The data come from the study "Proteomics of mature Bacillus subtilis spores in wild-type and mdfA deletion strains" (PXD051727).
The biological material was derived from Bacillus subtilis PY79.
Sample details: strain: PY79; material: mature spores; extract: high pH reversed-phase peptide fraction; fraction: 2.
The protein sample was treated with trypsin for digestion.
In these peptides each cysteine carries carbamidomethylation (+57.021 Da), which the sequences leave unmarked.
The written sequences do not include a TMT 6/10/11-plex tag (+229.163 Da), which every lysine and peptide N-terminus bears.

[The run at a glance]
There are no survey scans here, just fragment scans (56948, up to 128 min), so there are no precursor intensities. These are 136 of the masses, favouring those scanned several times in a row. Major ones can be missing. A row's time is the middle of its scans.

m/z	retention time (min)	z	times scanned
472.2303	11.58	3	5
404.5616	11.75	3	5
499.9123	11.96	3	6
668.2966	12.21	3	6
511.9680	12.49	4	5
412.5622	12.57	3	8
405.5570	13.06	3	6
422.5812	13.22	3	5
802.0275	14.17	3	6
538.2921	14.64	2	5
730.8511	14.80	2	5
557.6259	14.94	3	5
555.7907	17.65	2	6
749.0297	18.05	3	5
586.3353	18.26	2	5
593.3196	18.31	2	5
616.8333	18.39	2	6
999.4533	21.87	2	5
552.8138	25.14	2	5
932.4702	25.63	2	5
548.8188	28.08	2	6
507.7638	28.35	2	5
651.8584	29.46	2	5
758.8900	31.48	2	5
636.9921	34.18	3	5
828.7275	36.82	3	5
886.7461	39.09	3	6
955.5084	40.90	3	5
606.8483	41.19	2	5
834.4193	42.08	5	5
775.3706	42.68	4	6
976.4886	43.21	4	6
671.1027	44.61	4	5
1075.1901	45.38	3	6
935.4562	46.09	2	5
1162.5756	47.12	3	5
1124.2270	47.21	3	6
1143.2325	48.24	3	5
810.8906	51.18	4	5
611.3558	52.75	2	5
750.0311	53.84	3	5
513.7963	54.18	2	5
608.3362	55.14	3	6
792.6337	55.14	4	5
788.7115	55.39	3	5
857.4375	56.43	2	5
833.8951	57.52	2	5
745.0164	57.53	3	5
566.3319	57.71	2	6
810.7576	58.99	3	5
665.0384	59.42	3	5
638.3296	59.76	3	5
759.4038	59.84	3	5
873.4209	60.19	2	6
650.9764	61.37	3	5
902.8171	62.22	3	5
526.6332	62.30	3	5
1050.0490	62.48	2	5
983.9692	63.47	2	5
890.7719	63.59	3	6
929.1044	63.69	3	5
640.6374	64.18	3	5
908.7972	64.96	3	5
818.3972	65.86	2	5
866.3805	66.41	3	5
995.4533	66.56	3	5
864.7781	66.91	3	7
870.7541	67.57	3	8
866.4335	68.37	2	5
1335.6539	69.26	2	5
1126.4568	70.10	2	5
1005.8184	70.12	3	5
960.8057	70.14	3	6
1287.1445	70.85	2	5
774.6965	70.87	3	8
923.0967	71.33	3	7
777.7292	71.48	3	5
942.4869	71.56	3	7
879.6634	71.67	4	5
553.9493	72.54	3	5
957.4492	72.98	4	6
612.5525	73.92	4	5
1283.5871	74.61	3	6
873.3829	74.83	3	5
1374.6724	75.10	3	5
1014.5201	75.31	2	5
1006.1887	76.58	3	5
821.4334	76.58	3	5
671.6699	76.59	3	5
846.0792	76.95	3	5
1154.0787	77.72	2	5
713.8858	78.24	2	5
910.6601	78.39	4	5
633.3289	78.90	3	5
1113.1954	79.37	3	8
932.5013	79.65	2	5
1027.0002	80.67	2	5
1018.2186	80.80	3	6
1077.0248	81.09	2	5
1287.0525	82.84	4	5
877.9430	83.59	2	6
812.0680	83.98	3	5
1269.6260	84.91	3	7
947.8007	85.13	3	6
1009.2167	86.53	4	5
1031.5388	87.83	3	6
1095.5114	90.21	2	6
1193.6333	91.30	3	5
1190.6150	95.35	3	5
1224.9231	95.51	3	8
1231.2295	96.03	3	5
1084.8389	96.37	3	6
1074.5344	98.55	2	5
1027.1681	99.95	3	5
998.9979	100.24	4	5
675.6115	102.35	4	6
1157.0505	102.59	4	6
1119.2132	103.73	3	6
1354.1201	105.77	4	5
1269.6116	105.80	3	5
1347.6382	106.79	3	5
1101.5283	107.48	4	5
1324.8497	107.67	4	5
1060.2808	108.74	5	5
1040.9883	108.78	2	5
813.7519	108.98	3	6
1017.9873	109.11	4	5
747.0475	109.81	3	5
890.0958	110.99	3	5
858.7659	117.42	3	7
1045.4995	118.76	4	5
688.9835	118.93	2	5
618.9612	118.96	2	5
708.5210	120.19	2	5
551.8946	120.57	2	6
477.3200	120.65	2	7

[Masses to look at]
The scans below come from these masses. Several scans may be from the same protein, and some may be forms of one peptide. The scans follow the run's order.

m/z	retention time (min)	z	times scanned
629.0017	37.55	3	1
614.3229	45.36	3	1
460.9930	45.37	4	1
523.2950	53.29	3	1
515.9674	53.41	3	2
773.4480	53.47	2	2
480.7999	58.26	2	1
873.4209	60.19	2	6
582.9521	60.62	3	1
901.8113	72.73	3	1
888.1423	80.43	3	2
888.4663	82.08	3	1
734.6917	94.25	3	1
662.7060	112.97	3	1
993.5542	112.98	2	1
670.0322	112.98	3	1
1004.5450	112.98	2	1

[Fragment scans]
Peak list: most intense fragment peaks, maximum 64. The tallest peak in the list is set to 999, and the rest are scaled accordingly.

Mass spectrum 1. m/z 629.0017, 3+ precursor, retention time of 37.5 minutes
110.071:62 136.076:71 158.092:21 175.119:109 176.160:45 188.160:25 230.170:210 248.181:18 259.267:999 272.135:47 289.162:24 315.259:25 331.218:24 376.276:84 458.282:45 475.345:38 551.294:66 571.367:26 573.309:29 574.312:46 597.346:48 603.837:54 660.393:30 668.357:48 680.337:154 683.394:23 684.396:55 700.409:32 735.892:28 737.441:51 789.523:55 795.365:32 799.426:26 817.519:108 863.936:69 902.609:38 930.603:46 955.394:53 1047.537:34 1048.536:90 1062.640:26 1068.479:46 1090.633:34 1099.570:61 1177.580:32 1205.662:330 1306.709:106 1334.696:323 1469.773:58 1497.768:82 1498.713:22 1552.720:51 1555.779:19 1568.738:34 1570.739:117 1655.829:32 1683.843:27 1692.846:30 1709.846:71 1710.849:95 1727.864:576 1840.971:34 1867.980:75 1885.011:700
Putative peptide: TKELCDEYVNR, 99%
Source protein: Phosphoglucosamine mutase (glmM, O34824)
Assigned peaks: 1205.662: b6, 1334.696: b7, 230.170: tag ion, 680.337: y5, 175.119: y1, 817.519: b3, 1306.709: a7, 1497.768: b8, 136.076: immonium Y, 551.294: y4, 1469.773: a8, 789.523: a3, 955.394: y7, 272.135: y2-17, 1068.479: y8, 930.603: b4, 902.609: a4, 1090.633: b5, 795.365: y6, 1062.640: a5, 331.218: b1, 289.162: y2, 158.092: y1-17

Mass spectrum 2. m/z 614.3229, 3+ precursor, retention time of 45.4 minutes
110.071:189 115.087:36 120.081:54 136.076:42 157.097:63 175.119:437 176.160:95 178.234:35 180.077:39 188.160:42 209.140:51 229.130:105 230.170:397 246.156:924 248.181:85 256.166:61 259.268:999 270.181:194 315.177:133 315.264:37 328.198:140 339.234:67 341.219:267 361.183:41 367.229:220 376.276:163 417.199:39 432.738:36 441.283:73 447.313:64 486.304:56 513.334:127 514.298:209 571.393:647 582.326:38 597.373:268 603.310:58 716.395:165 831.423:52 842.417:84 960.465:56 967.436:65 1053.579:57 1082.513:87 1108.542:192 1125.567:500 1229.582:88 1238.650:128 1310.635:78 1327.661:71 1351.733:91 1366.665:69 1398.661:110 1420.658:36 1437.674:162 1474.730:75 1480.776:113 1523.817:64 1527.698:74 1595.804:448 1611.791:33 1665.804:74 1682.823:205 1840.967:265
Putative peptide: HFPNREDLLEDAR, 99%
Source protein: Enoyl-[acyl-carrier-protein] reductase [NADPH] FabL (fabL, P71079)
Assigned peaks: 246.156: y2, 1125.567: b7, 1595.804: b11, 175.119: y1, 230.170: tag ion, 367.229: b1, 514.298: b2, 1108.542: b7-17, 110.071: immonium H, 716.395: y6, 1238.650: b8, 1480.776: b10, 229.130: y2-17, 1351.733: b9, 1310.635: y11-17, 1474.730: y12, 1327.661: y11, 339.234: a1, 603.310: y5, 960.465: y8, 486.304: a2, 120.081: immonium F, 831.423: y7, 361.183: y3, 432.738: b5-17^2+

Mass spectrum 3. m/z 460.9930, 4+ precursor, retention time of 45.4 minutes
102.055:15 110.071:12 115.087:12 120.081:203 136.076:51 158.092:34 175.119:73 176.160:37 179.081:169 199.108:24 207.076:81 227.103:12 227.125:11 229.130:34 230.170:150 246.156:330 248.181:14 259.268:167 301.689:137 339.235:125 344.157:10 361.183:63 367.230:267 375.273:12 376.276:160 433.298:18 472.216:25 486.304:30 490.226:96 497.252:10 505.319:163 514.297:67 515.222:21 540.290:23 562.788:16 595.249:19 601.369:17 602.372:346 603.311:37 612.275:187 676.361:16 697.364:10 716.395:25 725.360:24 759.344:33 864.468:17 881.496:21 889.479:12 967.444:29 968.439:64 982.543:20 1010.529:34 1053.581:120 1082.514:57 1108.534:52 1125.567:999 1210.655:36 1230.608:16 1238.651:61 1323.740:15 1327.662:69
Same neutral mass as scan 2, in a different charge state and at about the same time. Recurring here: that scan's b7, b8, y1, y2, y3, y5, y6 and y11.
Putative peptide: HFPNREDLLEDAR, 99%
Source protein: Enoyl-[acyl-carrier-protein] reductase [NADPH] FabL (fabL, P71079)
Assigned peaks: 1125.567: b7, 246.156: y2, 367.230: b1, 120.081: immonium F, 612.275: PNRED internal, 230.170: tag ion, 339.235: a1, 490.226: y4, 175.119: y1, 1327.662: y11, 514.297: b2, 361.183: y3, 1238.651: b8, 1108.534: b7-17, 603.311: y5, 1210.655: a8, 229.130: y2-17, 158.092: y1-17, 1010.529: b6, 486.304: a2, 472.216: y4-18, 716.395: y6, 725.360: PNREDL internal, 881.496: b5, 515.222: NRED internal, 982.543: a6, 864.468: b5-17, 1230.608: y10, 102.055: immonium E, 110.071: immonium H, 344.157: y3-17

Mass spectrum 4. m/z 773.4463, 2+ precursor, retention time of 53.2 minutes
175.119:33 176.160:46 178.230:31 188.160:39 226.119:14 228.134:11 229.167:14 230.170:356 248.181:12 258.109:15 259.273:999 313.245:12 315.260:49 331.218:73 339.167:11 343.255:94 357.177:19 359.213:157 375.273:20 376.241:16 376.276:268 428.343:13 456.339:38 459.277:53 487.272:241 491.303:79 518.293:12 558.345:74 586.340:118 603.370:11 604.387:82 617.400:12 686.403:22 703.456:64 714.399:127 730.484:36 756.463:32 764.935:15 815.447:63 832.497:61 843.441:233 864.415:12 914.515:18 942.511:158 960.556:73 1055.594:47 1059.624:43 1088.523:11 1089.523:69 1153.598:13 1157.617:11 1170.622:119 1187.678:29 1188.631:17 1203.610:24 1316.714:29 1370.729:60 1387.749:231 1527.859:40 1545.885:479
Putative peptide: EQVQEVLDK, 99%
Source protein: Putative nitrogen fixation protein YutI (yutI, O32119)
Assigned peaks: 1545.885: prec, 230.170: tag ion, 376.276: y1, 487.272: b2, 843.441: b5, 942.511: b6, 359.213: b1, 714.399: b4, 1170.622: b8, 586.340: b3, 604.387: y3, 491.303: y2, 558.345: a3, 331.218: a1, 960.556: y6, 703.456: y4, 815.447: a5, 832.497: y5, 459.277: a2, 1055.594: b7, 1059.624: y7, 1187.678: y8, 686.403: a4, 357.177: VQE internal, 914.515: a6, 764.935: prec-17^2+, 258.109: QE internal, 1153.598: b8-17, 339.167: VQE-18 internal, 228.134: QV internal

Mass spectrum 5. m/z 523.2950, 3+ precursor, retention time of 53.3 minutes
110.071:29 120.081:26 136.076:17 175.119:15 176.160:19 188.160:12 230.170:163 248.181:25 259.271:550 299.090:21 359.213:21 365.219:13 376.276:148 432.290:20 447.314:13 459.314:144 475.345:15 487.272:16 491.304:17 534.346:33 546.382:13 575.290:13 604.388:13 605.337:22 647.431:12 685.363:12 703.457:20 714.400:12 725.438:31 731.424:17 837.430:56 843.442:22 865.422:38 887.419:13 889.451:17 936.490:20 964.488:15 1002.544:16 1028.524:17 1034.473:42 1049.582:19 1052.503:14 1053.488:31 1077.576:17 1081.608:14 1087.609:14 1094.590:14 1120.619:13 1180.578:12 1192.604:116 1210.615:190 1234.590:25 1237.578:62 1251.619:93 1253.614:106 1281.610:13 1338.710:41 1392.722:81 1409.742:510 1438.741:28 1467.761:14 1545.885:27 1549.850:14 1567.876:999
Putative peptide: EQVQEVLDK and a sodium ion in place of a proton (+21.982 Da), position not fixed by the fragments, 40%
Source protein: Putative nitrogen fixation protein YutI (yutI, O32119), if the peptide is right
Assigned peaks: 1567.876: prec, 230.170: tag ion, 376.276: y1, 1192.604: b8, 837.430: a5, 865.422: b5, 605.337: y8^2+, 359.213: b1, 703.457: y4, 1049.582: a7, 491.304: y2, 1077.576: b7, 487.272: b2, 964.488: b6, 1081.608: y7, 604.388: y3, 714.400: b4

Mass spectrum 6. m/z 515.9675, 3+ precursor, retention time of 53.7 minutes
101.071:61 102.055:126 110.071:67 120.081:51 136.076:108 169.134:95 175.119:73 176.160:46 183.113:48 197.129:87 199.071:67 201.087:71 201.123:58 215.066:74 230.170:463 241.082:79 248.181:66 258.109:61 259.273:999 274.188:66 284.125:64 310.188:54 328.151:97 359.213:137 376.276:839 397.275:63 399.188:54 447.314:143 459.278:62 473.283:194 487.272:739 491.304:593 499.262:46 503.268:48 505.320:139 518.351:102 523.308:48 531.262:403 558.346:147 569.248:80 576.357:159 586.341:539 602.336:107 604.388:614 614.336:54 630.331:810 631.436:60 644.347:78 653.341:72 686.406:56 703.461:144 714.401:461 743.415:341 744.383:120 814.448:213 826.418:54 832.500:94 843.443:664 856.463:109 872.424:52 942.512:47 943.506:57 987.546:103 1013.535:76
Same neutral mass as scan 4, at another charge and at about the same time. Recurring here: scan 4's b4, b5, b6, y1, y2, y3, y4 and y5.
Putative peptide: EQVQEVLDK, 99%
Source protein: Putative nitrogen fixation protein YutI (yutI, O32119)
Assigned peaks: 376.276: y1, 487.272: b2, 843.443: b5, 604.388: y3, 491.304: y2, 586.341: b3, 230.170: tag ion, 714.401: b4, 558.346: a3, 703.461: y4, 359.213: b1, 102.055: immonium E, 832.500: y5, 459.278: a2, 258.109: QE internal, 101.071: immonium Q, 686.406: a4, 826.418: b5-17, 942.512: b6

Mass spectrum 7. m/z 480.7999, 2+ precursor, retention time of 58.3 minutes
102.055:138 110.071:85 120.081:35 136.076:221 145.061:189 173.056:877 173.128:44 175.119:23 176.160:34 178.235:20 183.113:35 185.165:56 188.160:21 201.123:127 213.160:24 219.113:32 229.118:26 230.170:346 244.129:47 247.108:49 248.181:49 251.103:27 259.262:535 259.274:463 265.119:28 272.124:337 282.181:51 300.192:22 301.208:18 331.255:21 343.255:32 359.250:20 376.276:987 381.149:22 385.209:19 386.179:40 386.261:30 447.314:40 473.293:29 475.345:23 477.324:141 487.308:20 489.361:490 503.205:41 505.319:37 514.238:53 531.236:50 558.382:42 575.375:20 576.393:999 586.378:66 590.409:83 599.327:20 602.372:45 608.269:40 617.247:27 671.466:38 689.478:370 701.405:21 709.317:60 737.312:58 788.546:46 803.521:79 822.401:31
Putative peptide: no reliable match

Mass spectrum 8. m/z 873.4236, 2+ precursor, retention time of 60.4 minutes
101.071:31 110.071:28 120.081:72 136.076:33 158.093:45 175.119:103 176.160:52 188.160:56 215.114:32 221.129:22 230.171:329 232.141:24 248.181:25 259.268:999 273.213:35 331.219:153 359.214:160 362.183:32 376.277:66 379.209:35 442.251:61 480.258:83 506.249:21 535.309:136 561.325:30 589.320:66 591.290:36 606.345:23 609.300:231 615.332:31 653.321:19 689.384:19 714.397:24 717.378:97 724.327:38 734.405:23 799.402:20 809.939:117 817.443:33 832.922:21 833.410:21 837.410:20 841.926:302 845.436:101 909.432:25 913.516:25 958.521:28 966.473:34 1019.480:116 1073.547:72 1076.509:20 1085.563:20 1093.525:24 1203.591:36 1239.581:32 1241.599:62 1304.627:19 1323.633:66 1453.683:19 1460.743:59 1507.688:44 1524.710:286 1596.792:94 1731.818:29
Putative peptide: EM[+15.9949]FQQIDETFGR, 99%
Source protein: Enoyl-[acyl-carrier-protein] reductase [NADPH] FabL (fabL, P71079)
Assigned peaks: 230.171: tag ion, 609.300: y5, 359.214: b1, 331.219: a1, 175.119: y1, 845.436: b5-64, 717.378: b4-64, 480.258: y4, 120.081: immonium F, 1073.547: b7-64, 589.320: b3-64, 1323.633: y11-64, 442.251: b2-64, 158.093: y1-17, 724.327: y6, 591.290: y5-18, 379.209: y3, 362.183: y3-17, 215.114: y2-17, 101.071: immonium Q, 958.521: b6-64, 909.432: b5, 1093.525: y9, 232.141: y2, 506.249: b2, 837.410: y7, 1076.509: y9-17, 653.321: b3

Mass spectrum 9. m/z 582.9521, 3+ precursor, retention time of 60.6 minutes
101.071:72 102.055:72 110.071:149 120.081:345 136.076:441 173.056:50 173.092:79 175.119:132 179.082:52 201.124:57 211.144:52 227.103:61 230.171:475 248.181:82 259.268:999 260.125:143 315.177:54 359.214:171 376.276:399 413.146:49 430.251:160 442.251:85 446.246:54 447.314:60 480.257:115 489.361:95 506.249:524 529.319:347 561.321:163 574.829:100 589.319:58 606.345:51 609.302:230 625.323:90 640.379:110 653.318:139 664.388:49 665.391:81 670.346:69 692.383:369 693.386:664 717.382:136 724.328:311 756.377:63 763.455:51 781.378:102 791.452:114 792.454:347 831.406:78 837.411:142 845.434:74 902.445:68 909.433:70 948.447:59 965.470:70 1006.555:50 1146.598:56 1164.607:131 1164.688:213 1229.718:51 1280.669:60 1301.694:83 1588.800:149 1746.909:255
Putative peptide: EM[+15.9949]FQQIDETFGR via the M+1 peak, 99%
Source protein: Enoyl-[acyl-carrier-protein] reductase [NADPH] FabL (fabL, P71079)
Assigned peaks: 506.249: b2, 230.171: tag ion, 120.081: immonium F, 724.328: y6, 609.302: y5, 359.214: b1, 837.411: y7, 653.318: b3, 717.382: b4-64, 175.119: y1, 480.257: y4, 781.378: b4, 625.323: a3, 442.251: b2-64, 845.434: b5-64, 101.071: immonium Q, 102.055: immonium E, 909.433: b5, 965.470: y8, 948.447: y8-17, 589.319: b3-64

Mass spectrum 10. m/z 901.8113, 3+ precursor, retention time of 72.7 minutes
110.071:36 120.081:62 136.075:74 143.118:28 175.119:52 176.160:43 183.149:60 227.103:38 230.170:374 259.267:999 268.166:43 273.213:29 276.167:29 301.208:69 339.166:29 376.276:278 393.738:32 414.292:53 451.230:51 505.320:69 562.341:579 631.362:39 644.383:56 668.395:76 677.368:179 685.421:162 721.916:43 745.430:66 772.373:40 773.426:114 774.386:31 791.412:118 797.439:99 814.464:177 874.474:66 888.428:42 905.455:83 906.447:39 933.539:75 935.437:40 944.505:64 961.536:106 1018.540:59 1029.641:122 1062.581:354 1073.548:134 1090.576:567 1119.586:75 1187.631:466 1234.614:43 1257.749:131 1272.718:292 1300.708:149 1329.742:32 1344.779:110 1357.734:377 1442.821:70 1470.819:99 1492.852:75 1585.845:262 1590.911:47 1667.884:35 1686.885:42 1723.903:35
Putative peptide: AIRDEFEPIGLNTLNNN[+0.9840]GQ[+0.9840]K, 99%
Source protein: HIT family protein (hinT, A0AAP2M0A7)
Assigned peaks: 562.341: y3, 1090.576: b7, 1187.631: b8, 1357.734: b10, 230.170: tag ion, 1062.581: a7, 1272.718: a9, 376.276: y1, 677.368: y4, 814.464: b5, 685.421: b4, 1300.708: b9, 1073.548: b7-17, 791.412: y5, 961.536: b6, 797.439: b5-17, 1470.819: b11, 905.455: y6, 668.395: b4-17, 933.539: a6, 1119.586: y8, 1442.821: a11, 505.320: y2, 301.208: b1, 944.505: b6-17, 120.081: immonium F, 1018.540: y7, 414.292: b2, 268.166: PIG internal, 888.428: y6-17, 227.103: EP internal, 1329.742: a10, 774.386: y5-17, 273.213: a1

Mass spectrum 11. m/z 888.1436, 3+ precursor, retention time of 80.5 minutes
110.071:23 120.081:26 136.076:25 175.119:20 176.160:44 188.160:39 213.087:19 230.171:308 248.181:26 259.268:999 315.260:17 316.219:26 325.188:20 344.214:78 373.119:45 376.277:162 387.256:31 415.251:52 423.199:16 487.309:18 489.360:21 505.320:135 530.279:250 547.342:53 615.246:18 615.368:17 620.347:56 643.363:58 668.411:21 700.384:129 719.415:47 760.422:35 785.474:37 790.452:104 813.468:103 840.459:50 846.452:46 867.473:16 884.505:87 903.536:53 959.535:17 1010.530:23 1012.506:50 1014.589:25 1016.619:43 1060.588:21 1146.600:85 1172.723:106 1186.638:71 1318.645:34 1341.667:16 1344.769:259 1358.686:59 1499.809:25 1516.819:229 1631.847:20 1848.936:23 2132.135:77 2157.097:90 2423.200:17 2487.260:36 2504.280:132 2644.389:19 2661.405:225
Putative peptide: NADLGLAFDGDGDRLIAVDEK, 60%; NADIGLAFDGDGDRLIAVDEK, 35%
Source protein: Phosphoglucosamine mutase (glmM, O34824)
Assigned peaks (top candidate): 230.171: tag ion, 1344.769: y10, 530.279: b3, 1516.819: y12, 376.277: y1, 505.320: y2, 700.384: b5, 1172.723: y8, 790.452: y5, 813.468: b6, 884.505: b7, 1146.600: b9, 344.214: b1, 643.363: b4, 620.347: y3, 903.536: y6, 415.251: b2, 719.415: y4, 1016.619: y7, 785.474: a6, 1318.645: b11, 387.256: a2, 316.219: a1, 120.081: immonium F, 1010.530: y17^2+, 1631.847: y13, 487.309: y2-18, 615.368: a4, 867.473: b7-17

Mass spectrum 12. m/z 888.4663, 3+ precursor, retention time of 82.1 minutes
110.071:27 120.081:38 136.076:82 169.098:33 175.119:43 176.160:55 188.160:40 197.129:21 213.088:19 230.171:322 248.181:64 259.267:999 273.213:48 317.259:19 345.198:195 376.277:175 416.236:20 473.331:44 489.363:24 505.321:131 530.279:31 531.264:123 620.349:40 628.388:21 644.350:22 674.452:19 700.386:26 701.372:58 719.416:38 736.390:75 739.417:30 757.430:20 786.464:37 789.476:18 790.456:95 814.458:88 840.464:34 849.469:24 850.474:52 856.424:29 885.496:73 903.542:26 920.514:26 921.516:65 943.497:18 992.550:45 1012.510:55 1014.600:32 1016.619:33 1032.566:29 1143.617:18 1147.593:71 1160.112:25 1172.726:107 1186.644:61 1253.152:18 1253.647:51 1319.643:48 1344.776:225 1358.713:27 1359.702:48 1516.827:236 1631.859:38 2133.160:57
Putative peptide: N[+0.9840]ADLGLAFDGDGDRLIAVDEK, 50%; N[+0.9840]ADIGLAFDGDGDRLIAVDEK, 50%
Source protein: Phosphoglucosamine mutase (glmM, O34824)
Assigned peaks (top candidate): 230.171: tag ion, 1516.827: y12, 1344.776: y10, 345.198: b1, 376.277: y1, 505.321: y2, 531.264: b3, 1172.726: y8, 790.456: y5, 814.458: b6, 885.496: b7, 1147.593: b9, 701.372: b5, 2133.160: y18, 1319.643: b11, 620.349: y3, 120.081: immonium F, 1631.859: y13, 719.416: y4, 786.464: a6, 1016.619: y7, 1032.566: b8, 903.542: y6, 1160.112: y20^2+, 644.350: b4, 416.236: b2

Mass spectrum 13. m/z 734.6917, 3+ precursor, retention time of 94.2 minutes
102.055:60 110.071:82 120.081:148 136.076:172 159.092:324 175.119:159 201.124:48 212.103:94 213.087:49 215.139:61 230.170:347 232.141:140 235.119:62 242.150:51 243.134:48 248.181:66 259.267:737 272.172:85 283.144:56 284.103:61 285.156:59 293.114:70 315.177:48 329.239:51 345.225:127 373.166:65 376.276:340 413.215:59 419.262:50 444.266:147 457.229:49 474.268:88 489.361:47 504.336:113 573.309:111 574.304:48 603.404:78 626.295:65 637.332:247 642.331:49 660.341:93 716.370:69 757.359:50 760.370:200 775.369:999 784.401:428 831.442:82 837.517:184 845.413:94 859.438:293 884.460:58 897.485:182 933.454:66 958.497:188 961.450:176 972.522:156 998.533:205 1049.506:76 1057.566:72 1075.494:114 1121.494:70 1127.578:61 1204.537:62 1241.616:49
Putative peptide: VDESDWNETLFYELGR, 99%
Source protein: Amicoumacin kinase (amiN, O34640)
Assigned peaks: 775.369: b5, 784.401: y6, 230.170: tag ion, 159.092: immonium W, 637.332: y5, 998.533: y8, 897.485: y7, 961.450: b6, 136.076: immonium Y, 175.119: y1, 120.081: immonium F, 444.266: b2, 232.141: y2, 345.225: y3, 1075.494: b7, 573.309: b3, 660.341: b4, 474.268: y4, 293.114: YE internal, 933.454: a6, 1204.537: b8, 215.139: TL internal, 1127.578: y9, 102.055: immonium E, 329.239: b1, 757.359: b5-18, 1241.616: y10, 642.331: b4-18, 243.134: EL internal
Probably co-isolated: QTDEGVIVETEIDLSELPHVQK (4+, m/z 735.15): 376.276: y1, 504.336: y2, 574.304: b3, 603.404: y3, 760.370: b5, 837.517: y5, 859.438: b6, 972.522: b7

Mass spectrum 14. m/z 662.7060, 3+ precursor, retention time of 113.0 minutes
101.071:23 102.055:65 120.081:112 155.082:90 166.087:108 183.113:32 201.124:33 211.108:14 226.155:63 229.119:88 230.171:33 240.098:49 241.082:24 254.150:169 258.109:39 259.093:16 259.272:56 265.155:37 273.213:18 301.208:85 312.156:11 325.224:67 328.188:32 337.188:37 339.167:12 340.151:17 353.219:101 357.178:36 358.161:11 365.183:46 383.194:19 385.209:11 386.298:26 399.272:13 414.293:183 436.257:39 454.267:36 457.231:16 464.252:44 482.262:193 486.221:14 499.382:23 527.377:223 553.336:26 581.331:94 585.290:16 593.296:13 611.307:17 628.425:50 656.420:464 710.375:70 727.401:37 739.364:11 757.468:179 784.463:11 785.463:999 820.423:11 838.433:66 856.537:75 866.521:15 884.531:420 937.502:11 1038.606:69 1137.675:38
Putative peptide: ALLEEVPGVVEVEQVF, 99%
Source protein: Putative nitrogen fixation protein YutI (yutI, O32119)
Assigned peaks: 785.463: b5, 656.420: b4, 884.531: b6, 527.377: b3, 482.262: PGVVE internal, 414.293: b2, 757.468: a5, 254.150: VPG internal, 120.081: immonium F, 166.087: y1, 353.219: VPGV internal, 581.331: PGVVEV internal, 155.082: PG internal, 229.119: EV internal, 301.208: b1, 856.537: a6, 1038.606: b8, 102.055: immonium E, 628.425: a4, 240.098: EQ-18 internal, 258.109: EQ internal, 1137.675: b9, 265.155: y2, 357.178: VEQ internal, 230.171: tag ion, 201.124: EV-28 internal, 328.188: VVE internal, 386.298: a2, 241.082: EE-18 internal, 499.382: a3, 101.071: immonium Q, 383.194: EVPG internal, 273.213: a1, 340.151: EEV-18 internal, 259.093: EE internal, 457.231: VEVE internal, 866.521: b6-18, 211.108: EV-18 internal, 486.221: EVEQ internal, 339.167: VEQ-18 internal, 385.209: GVVE internal, 358.161: EEV internal

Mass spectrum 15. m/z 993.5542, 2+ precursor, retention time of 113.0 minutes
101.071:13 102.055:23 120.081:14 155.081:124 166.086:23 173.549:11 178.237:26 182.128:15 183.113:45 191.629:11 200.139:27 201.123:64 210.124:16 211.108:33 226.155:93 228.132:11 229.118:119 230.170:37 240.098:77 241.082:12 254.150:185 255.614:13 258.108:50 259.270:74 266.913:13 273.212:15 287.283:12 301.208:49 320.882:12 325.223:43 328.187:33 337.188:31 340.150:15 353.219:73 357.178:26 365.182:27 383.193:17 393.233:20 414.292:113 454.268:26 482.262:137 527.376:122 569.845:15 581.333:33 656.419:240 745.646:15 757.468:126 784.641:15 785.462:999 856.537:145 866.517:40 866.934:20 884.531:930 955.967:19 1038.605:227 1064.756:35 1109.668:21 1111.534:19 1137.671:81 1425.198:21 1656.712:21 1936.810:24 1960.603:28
Same neutral mass as scan 14, at another charge and at about the same time. Shared peaks include scan 14's b2, b3, b4, b5, b6, b8, b9 and y1.
Putative peptide: ALLEEVPGVVEVEQVF, 99%
Source protein: Putative nitrogen fixation protein YutI (yutI, O32119)
Assigned peaks: 785.462: b5, 884.531: b6, 656.419: b4, 1038.605: b8, 254.150: VPG internal, 856.537: a6, 482.262: PGVVE internal, 757.468: a5, 155.081: PG internal, 527.376: b3, 229.118: EV internal, 414.292: b2, 1137.671: b9, 240.098: EQ-18 internal, 353.219: VPGV internal, 201.123: EV-28 internal, 258.108: EQ internal, 301.208: b1, 866.517: b6-18, 230.170: tag ion, 211.108: EV-18 internal, 581.333: PGVVEV internal, 328.187: VVE internal, 200.139: QV-28 internal, 357.178: VEQ internal, 102.055: immonium E, 166.086: y1, 383.193: EVPG internal, 273.212: a1, 120.081: immonium F, 101.071: immonium Q, 228.132: QV internal

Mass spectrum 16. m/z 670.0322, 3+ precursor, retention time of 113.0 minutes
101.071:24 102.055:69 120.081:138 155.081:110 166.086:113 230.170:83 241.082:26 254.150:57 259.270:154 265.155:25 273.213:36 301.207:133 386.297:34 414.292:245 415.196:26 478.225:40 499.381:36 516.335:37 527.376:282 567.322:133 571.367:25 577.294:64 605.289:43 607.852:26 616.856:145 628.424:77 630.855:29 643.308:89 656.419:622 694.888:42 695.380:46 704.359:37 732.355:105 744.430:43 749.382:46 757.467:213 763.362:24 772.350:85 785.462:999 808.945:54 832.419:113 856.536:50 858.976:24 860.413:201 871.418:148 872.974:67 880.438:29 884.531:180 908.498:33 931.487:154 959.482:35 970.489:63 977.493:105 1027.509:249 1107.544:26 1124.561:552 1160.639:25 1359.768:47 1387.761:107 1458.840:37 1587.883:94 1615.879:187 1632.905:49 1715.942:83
Against scan 14, the neutral mass is about 21.98 Da heavier. Recurring here: scan 14's b1, b2, b3, b4, b5, b6, y1 and y2.
Putative peptide: ALLEEVPGVVEVEQVF + a sodium ion in place of a proton (+21.982 Da) (site open), 90%
Source protein: Putative nitrogen fixation protein YutI (yutI, O32119)
Assigned peaks: 785.462: b5, 656.419: b4, 1124.561: y10, 527.376: b3, 1027.509: y9, 414.292: b2, 757.467: a5, 1615.879: b13, 884.531: b6, 871.418: y7, 120.081: immonium F, 301.207: b1, 166.086: y1, 155.081: PG internal, 1387.761: b11, 1587.883: a13, 772.350: y6, 230.170: tag ion, 628.424: a4, 102.055: immonium E, 970.489: y8, 254.150: VPG internal, 856.536: a6, 1359.768: a11, 273.213: a1, 499.381: a3, 386.297: a2, 1107.544: y10-17, 265.155: y2, 101.071: immonium Q

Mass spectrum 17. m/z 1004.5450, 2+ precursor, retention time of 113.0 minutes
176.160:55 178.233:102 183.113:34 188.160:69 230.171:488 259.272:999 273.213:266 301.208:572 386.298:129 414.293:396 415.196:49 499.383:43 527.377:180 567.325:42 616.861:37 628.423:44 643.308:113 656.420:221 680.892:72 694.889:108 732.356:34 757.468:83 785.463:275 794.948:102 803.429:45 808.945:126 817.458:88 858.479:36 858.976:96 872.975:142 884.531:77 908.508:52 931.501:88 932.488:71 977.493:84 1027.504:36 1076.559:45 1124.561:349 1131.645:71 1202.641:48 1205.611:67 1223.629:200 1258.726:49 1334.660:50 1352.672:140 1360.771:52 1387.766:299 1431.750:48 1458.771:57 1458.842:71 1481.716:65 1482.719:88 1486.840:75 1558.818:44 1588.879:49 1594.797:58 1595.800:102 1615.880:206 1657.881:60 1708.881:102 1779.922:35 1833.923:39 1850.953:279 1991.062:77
Putative peptide: unassigned

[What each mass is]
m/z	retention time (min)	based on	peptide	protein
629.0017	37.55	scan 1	TKELCDEYVNR	glmM
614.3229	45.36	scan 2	HFPNREDLLEDAR	fabL
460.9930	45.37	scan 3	HFPNREDLLEDAR	fabL
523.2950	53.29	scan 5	EQVQEVLDK with a sodium ion in place of a proton (+21.982 Da) (unlocalised) (only a guess)	yutI, if the peptide is right
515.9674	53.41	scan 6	EQVQEVLDK	yutI
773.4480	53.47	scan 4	EQVQEVLDK	yutI
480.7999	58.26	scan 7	unassigned	-
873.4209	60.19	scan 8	EM[+15.9949]FQQIDETFGR	fabL
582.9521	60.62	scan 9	EM[+15.9949]FQQIDETFGR via the M+1 peak	fabL
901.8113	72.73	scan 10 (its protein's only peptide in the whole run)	AIRDEFEPIGLNTLNNN[+0.9840]GQ[+0.9840]K	hinT (rests on one peptide)
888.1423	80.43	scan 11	NADLGLAFDGDGDRLIAVDEK (I or L uncertain)	glmM
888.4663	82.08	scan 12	N[+0.9840]ADLGLAFDGDGDRLIAVDEK (I or L uncertain)	glmM
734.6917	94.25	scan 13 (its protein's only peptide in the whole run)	VDESDWNETLFYELGR	amiN (rests on one peptide)
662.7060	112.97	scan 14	ALLEEVPGVVEVEQVF	yutI
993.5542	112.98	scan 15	ALLEEVPGVVEVEQVF	yutI
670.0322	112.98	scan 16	ALLEEVPGVVEVEQVF, carrying a sodium ion in place of a proton (+21.982 Da) at an undetermined site	yutI
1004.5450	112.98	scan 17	unassigned	-

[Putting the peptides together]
- Scans 1, 11 and 12: 2 peptides of Phosphoglucosamine mutase (glmM, O34824). These scans cover residues 232-252 and 426-436 of its 448 residues.
- Scans 2, 3, 8 and 9: 2 peptides of Enoyl-[acyl-carrier-protein] reductase [NADPH] FabL (fabL, P71079). These scans cover residues 71-82 and 194-206 of its 250 residues.
- Scans 4, 6, 14, 15 and 16: 2 peptides of Putative nitrogen fixation protein YutI (yutI, O32119). These scans cover residues 41-49 and 96-111 of its 111 residues. Scan 5 may belong here too.